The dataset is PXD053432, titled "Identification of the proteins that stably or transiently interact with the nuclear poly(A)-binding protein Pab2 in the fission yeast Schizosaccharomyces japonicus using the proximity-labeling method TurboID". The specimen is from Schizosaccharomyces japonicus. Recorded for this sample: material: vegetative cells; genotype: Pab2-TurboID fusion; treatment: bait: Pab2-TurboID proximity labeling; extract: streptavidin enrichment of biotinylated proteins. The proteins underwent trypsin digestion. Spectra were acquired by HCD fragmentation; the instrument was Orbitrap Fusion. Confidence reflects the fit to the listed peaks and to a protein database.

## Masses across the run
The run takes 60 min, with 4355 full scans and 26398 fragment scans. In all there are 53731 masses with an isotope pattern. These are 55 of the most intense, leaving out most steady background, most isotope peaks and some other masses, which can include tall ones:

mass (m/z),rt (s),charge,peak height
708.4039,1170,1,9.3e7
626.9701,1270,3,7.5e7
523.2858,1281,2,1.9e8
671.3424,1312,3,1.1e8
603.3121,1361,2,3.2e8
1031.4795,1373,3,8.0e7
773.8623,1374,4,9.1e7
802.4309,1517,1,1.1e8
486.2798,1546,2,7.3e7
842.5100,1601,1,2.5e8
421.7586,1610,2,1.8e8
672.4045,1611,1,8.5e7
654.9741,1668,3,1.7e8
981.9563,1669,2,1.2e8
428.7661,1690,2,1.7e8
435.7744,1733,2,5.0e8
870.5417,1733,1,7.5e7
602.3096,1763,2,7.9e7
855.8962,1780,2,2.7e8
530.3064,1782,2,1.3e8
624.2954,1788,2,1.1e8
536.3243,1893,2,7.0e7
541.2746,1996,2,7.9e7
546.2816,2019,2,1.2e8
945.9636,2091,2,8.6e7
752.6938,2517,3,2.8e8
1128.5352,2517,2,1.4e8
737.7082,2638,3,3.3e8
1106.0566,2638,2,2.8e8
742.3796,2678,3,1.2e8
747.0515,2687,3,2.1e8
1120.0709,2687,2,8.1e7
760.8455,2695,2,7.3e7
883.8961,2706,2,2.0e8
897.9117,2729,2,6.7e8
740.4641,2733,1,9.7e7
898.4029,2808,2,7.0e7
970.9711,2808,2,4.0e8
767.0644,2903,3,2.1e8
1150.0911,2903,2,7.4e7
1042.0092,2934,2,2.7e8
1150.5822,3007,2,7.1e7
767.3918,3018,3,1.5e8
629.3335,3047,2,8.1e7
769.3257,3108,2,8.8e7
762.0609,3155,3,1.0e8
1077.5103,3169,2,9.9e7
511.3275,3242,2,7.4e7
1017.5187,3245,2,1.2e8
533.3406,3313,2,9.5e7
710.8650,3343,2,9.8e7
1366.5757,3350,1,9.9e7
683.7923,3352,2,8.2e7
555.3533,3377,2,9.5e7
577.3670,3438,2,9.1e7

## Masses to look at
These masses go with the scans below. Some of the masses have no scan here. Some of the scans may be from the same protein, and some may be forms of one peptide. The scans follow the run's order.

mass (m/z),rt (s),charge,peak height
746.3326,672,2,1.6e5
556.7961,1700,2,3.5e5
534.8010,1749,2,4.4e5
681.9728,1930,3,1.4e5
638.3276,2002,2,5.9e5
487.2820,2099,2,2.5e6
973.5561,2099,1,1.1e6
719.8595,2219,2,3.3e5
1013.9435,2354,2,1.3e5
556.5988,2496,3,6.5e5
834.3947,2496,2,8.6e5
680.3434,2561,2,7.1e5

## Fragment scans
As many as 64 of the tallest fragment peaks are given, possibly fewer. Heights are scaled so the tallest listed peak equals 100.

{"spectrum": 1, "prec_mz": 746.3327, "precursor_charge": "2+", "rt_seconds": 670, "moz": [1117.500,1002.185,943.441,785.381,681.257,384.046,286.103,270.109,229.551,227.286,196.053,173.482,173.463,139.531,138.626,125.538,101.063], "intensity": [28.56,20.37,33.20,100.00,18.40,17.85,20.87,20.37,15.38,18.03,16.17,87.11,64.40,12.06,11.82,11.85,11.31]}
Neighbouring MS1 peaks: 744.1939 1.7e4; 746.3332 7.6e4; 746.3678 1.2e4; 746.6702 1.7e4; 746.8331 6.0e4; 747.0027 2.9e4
Rank 1: SSEASSGTPSDGNAPK
P(correct): 60%
Protein: Polyadenylate-binding protein (SJAG_01222, B6K033), if the peptide is right
Fragment annotation:
b3-H2O: 286.103
y8: 785.381
y10: 943.441
y12: 1117.500

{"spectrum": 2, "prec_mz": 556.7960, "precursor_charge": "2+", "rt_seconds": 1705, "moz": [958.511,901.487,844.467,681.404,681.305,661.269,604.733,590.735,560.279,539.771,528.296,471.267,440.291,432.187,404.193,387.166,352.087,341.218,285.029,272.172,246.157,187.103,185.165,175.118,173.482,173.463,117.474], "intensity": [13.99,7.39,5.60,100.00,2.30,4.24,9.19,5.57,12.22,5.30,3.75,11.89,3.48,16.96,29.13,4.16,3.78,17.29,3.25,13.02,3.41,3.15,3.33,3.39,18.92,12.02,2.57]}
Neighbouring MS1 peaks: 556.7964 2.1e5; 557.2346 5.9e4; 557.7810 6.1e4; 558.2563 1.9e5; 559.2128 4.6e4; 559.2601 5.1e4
Rank 1: GPGGYPLPAGAR
P(correct): 99%
Protein: Polyadenylate-binding protein (SJAG_01222, B6K033)
Fragment annotation:
y1: 175.118
y2: 246.157
a5: 404.193
b5: 432.187
y5: 471.267
y7: 681.404
y8: 844.467
y9: 901.487
y10: 958.511

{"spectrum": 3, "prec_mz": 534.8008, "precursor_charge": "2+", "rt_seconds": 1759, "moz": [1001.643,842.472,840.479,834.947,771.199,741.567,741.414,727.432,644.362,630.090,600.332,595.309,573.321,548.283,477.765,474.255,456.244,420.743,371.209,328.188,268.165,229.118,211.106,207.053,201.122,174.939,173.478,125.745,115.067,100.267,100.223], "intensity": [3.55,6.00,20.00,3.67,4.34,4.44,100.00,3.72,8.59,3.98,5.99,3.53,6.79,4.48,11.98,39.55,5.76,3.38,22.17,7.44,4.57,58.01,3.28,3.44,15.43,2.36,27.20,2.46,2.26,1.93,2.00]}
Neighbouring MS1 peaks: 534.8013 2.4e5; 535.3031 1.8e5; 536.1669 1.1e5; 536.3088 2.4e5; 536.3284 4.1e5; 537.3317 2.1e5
Rank 1: VEVPAVPTEK
P(correct): 99%
Protein: Polyadenylate-binding protein (SJAG_01222, B6K033)
Fragment annotation:
a2: 201.122
b2-H2O: 211.106
b2: 229.118
internal VPA: 268.165
b3: 328.188
y7^2+: 371.209
y8^2+: 420.743
y4-H2O: 456.244
y4: 474.255
y5: 573.321
internal PAVPTE: 595.309
y6: 644.362
y7: 741.414
y8: 840.479

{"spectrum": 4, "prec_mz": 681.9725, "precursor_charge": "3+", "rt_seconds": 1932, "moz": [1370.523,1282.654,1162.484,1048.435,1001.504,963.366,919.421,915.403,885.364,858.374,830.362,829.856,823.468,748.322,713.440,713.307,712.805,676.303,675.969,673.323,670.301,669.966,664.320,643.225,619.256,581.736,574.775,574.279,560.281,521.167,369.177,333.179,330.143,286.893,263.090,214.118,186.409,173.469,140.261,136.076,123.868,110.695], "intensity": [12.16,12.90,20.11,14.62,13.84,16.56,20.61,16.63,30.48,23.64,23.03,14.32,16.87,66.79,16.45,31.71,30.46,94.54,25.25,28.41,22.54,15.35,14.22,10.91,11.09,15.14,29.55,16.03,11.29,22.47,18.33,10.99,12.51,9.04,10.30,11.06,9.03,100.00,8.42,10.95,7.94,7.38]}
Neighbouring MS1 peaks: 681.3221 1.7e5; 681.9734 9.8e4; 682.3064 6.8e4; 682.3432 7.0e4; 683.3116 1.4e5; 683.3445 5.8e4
Rank 1: QSLGYAYVNYHNADDGEK
P(correct): 90%
Protein: Polyadenylate-binding protein (SJAG_01222, B6K033)
Fragment annotation:
Imm-Y: 136.076
internal VN: 214.118
y3: 333.179
b4-NH3: 369.177
y10^2+: 581.736
prec-H2O^3+: 675.969
prec-NH3^3+: 676.303
y12^2+: 712.805
y12^2+ 13C: 713.307
y7: 748.322
y14^2+: 829.856
y14^2+ 13C: 830.362
y15^2+: 858.374
y8: 885.364
y9: 1048.435
y10: 1162.484

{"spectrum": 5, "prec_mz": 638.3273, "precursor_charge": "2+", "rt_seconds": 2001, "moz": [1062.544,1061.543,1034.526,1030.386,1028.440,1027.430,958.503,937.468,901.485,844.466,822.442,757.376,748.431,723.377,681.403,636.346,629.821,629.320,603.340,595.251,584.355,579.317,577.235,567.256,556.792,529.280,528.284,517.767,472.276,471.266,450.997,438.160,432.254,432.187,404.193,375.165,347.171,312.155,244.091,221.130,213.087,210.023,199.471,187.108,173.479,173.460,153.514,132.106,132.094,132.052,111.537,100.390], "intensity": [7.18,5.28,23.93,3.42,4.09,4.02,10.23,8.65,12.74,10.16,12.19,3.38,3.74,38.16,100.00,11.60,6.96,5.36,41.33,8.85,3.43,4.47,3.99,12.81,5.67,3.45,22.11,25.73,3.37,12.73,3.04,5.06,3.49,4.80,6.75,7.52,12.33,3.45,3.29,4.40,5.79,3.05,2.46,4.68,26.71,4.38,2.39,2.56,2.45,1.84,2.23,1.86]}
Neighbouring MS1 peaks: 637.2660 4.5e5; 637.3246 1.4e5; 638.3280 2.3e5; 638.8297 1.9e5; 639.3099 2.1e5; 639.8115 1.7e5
Compared with scan 2, the neutral mass is about 163.06 Da heavier. Recurring here: scan 2's y5, y7, y8, y9 and y10. Moved by the same mass: scan 2's b5 to 595.251 (b6 here).
Rank 1: YGPGGYPLPAGAR
P(correct): 99%
Protein: Polyadenylate-binding protein (SJAG_01222, B6K033)
Fragment annotation:
a4: 347.171
b4: 375.165
a5: 404.193
b5: 432.187
y5: 471.266
y11^2+: 528.284
y12^2+: 556.792
a6: 567.256
b6-H2O: 577.235
y6: 584.355
b6: 595.251
prec-H2O^2+: 629.320
prec-H2O^2+ 13C: 629.821
y7: 681.403
y8: 844.466
y9: 901.485
y10: 958.503

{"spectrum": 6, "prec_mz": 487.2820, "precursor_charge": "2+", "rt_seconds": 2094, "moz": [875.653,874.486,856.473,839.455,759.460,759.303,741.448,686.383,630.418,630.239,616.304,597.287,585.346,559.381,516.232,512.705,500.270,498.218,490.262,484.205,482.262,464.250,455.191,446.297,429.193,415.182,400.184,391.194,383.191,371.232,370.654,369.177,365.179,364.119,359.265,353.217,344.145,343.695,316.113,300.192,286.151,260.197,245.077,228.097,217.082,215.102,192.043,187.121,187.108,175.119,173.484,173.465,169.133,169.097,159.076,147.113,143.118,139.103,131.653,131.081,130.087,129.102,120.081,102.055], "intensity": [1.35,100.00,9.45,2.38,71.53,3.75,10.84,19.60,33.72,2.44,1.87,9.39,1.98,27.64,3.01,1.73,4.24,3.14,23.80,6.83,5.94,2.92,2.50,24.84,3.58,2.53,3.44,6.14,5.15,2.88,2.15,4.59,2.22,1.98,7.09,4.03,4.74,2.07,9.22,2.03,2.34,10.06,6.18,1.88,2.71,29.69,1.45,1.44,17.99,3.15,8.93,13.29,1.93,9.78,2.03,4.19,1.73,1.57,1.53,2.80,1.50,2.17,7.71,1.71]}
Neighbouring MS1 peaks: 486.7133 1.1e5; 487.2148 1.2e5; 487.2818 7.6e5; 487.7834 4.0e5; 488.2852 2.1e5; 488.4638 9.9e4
Rank 1: VDEALSVLK
P(correct): 99%
Protein: Polyadenylate-binding protein (SJAG_01222, B6K033)
Fragment annotation:
Imm-E: 102.055
y1-H2O: 129.102
y1-NH3: 130.087
y1: 147.113
a2: 187.108
b2: 215.102
internal DE-CO: 217.082
internal DE: 245.077
y2: 260.197
internal LSV: 300.192
internal DEA: 316.113
b3: 344.145
y3: 359.265
y7-H2O^2+: 371.232
b4: 415.182
y4: 446.297
y5: 559.381
b6-H2O: 597.287
y6: 630.418
y7-H2O: 741.448
y7: 759.460
y8-H2O: 856.473
y8: 874.486

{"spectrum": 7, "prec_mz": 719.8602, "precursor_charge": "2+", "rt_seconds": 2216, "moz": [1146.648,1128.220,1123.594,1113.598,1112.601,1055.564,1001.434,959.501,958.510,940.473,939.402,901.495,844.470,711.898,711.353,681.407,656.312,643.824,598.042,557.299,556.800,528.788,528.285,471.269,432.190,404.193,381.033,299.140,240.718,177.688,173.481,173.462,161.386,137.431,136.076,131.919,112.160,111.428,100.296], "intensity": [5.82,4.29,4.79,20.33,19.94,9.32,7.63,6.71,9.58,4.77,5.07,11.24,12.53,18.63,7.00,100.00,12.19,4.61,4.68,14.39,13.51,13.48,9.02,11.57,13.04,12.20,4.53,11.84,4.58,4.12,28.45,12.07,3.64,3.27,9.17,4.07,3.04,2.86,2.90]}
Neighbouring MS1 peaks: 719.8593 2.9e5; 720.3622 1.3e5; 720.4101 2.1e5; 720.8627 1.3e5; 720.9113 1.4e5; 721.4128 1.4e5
Compared with scan 5, this peptide measures about 163.07 Da heavier. Shared peaks include that scan's y5, y7, y8, y9, y10, y11^2+ and y12^2+.
Rank 1: YYGPGGYPLPAGAR
P(correct): 99%
Protein: Polyadenylate-binding protein (SJAG_01222, B6K033)
Fragment annotation:
Imm-Y: 136.076
a2: 299.140
y5: 471.269
y11^2+: 528.285
y12^2+: 556.800
y12^2+ 13C: 557.299
y7: 681.407
prec-NH3^2+: 711.353
y8: 844.470
y9: 901.495
y10: 958.510
y11: 1055.564
y12: 1112.601
y12 13C: 1113.598

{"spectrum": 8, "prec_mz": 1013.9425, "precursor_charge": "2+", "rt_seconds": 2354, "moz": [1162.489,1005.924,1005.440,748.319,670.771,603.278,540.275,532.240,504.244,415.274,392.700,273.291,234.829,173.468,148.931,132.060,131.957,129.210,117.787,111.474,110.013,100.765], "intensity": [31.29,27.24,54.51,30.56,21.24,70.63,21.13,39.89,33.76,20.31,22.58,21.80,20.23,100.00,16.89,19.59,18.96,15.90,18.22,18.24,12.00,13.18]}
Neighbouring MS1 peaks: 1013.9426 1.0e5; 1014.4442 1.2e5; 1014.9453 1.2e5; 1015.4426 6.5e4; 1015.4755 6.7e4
Rank 1: [Gln->pyro-Glu]-QSLGYAYVNYHNADDGEK
P(correct): 60%
Protein: Polyadenylate-binding protein (SJAG_01222, B6K033), if the peptide is right
Fragment annotation:
a5: 504.244
b5: 532.240
b6: 603.278
y7: 748.319
prec-NH3^2+: 1005.440
y10: 1162.489

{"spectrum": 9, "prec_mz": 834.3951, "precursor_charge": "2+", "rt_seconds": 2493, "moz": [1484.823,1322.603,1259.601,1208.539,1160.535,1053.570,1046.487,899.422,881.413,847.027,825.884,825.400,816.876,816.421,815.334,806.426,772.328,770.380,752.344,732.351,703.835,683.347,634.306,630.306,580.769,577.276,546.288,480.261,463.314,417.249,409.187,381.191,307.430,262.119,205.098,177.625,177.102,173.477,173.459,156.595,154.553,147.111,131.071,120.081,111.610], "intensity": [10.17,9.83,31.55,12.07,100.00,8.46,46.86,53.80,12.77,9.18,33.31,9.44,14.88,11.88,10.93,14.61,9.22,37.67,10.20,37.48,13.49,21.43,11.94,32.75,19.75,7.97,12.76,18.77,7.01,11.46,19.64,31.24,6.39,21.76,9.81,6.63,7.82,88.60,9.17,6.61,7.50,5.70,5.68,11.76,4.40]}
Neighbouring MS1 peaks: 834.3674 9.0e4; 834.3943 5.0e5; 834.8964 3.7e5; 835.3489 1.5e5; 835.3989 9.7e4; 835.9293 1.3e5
Rank 1: GFGFVNFESHEAAQK
P(correct): 99%
Protein: Polyadenylate-binding protein (SJAG_01222, B6K033)
Fragment annotation:
Imm-F: 120.081
y1: 147.111
a2: 177.102
b2: 205.098
b3: 262.119
a4: 381.191
b4: 409.187
y4: 417.249
y5: 546.288
y10^2+: 580.769
y11^2+: 630.306
y6: 683.347
y12^2+: 703.835
y13^2+: 732.351
b7-NH3: 752.344
y7: 770.380
prec-NH3^2+: 825.884
y8-H2O: 881.413
y8: 899.422
y9: 1046.487
y10: 1160.535
y11: 1259.601

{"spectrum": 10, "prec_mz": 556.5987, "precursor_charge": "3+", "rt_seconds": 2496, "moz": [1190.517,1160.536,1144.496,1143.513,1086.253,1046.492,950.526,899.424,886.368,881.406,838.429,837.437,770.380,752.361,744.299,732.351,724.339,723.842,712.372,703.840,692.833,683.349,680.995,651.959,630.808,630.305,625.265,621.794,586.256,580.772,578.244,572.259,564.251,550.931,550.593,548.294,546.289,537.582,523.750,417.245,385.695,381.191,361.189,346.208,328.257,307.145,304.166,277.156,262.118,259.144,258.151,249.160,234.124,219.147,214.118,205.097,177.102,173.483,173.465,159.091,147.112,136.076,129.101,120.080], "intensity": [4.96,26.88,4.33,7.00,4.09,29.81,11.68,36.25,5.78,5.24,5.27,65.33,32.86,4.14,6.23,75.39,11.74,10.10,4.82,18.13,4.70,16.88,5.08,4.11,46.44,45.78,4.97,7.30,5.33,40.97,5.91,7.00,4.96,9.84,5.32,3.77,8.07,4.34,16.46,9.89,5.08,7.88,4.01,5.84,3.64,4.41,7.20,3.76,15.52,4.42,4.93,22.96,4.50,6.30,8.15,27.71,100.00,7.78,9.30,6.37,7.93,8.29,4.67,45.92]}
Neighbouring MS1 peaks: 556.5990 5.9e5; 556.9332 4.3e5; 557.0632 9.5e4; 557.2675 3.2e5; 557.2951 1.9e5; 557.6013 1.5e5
Same neutral mass as scan 9, at another charge and at about the same time. Shared peaks include scan 9's y7, y8, y9, y10, y10^2+, y11^2+, y12^2+ and y13^2+.
Rank 1: GFGFVNFESHEAAQK
P(correct): 99%
Protein: Polyadenylate-binding protein (SJAG_01222, B6K033)
Fragment annotation:
Imm-F: 120.080
y1-H2O: 129.101
y1: 147.112
a2: 177.102
b2: 205.097
internal VN: 214.118
a3: 234.124
b3: 262.118
internal GFV: 304.166
y3: 346.208
internal FVN: 361.189
y7^2+: 385.695
y4: 417.245
y9^2+: 523.750
y5: 546.289
prec-H2O^3+: 550.593
prec-H2O^3+ 13C: 550.931
y10-NH3^2+: 572.259
y10^2+: 580.772
y11-NH3^2+: 621.794
y11^2+: 630.305
y11^2+ 13C: 630.808
y6: 683.349
y12^2+: 703.840
y13-NH3^2+: 723.842
y13-NH3^2+ 13C: 724.339
y13^2+: 732.351
y7: 770.380
y8-H2O: 881.406
y8: 899.424
y9: 1046.492
y10-NH3: 1143.513
y10: 1160.536

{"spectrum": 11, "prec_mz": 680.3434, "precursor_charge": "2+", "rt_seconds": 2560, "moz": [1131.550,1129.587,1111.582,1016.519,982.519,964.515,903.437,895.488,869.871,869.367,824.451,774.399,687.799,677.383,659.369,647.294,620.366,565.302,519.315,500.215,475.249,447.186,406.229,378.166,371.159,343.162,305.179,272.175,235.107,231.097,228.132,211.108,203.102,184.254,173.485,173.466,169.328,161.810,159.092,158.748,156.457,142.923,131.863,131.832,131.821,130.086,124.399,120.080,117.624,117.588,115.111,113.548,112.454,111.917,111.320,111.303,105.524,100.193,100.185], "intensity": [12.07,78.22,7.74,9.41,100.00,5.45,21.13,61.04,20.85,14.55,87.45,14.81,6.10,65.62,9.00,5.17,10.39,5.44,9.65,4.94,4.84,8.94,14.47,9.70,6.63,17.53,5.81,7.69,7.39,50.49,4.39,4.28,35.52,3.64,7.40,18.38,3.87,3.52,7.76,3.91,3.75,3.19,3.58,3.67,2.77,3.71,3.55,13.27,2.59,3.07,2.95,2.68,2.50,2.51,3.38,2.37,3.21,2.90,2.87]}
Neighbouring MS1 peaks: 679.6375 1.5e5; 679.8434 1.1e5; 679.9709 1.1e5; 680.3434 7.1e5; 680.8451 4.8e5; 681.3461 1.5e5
Rank 1: TEFSAFGTITSAK
P(correct): 99%
Protein: Polyadenylate-binding protein (SJAG_01222, B6K033)
Fragment annotation:
Imm-F: 120.080
y1-NH3: 130.086
a2: 203.102
b2: 231.097
internal FS: 235.107
y3: 305.179
b3: 378.166
y4: 406.229
b4-H2O: 447.186
y5: 519.315
y11^2+: 565.302
y6: 620.366
y7-H2O: 659.369
y7: 677.383
y8: 824.451
y9: 895.488
y10-H2O: 964.515
y10: 982.519
y11-H2O: 1111.582
y11: 1129.587

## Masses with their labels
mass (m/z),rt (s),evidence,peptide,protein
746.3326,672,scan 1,SSEASSGTPSDGNAPK (uncertain),"Polyadenylate-binding protein (B6K033), if the peptide is right"
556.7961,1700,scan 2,GPGGYPLPAGAR,Polyadenylate-binding protein (B6K033)
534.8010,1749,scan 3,VEVPAVPTEK,Polyadenylate-binding protein (B6K033)
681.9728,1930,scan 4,QSLGYAYVNYHNADDGEK,Polyadenylate-binding protein (B6K033)
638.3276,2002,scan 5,YGPGGYPLPAGAR,Polyadenylate-binding protein (B6K033)
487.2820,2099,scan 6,VDEALSVLK,Polyadenylate-binding protein (B6K033)
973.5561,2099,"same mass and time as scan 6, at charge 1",VDEALSVLK,Polyadenylate-binding protein (B6K033)
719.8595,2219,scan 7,YYGPGGYPLPAGAR,Polyadenylate-binding protein (B6K033)
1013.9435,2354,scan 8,[Gln->pyro-Glu]-QSLGYAYVNYHNADDGEK (uncertain),"Polyadenylate-binding protein (B6K033), if the peptide is right"
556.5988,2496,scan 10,GFGFVNFESHEAAQK,Polyadenylate-binding protein (B6K033)
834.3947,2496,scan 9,GFGFVNFESHEAAQK,Polyadenylate-binding protein (B6K033)
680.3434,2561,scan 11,TEFSAFGTITSAK,Polyadenylate-binding protein (B6K033)

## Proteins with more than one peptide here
- Scans 2, 3, 4, 5, 6, 7, 9, 10 and 11: 8 peptides of Polyadenylate-binding protein (SJAG_01222, B6K033). These scans cover residues 10-19, 118-135, 301-315, 381-393, 480-493 and 623-631 of its 662 residues. Scans 1 and 8 may belong here too.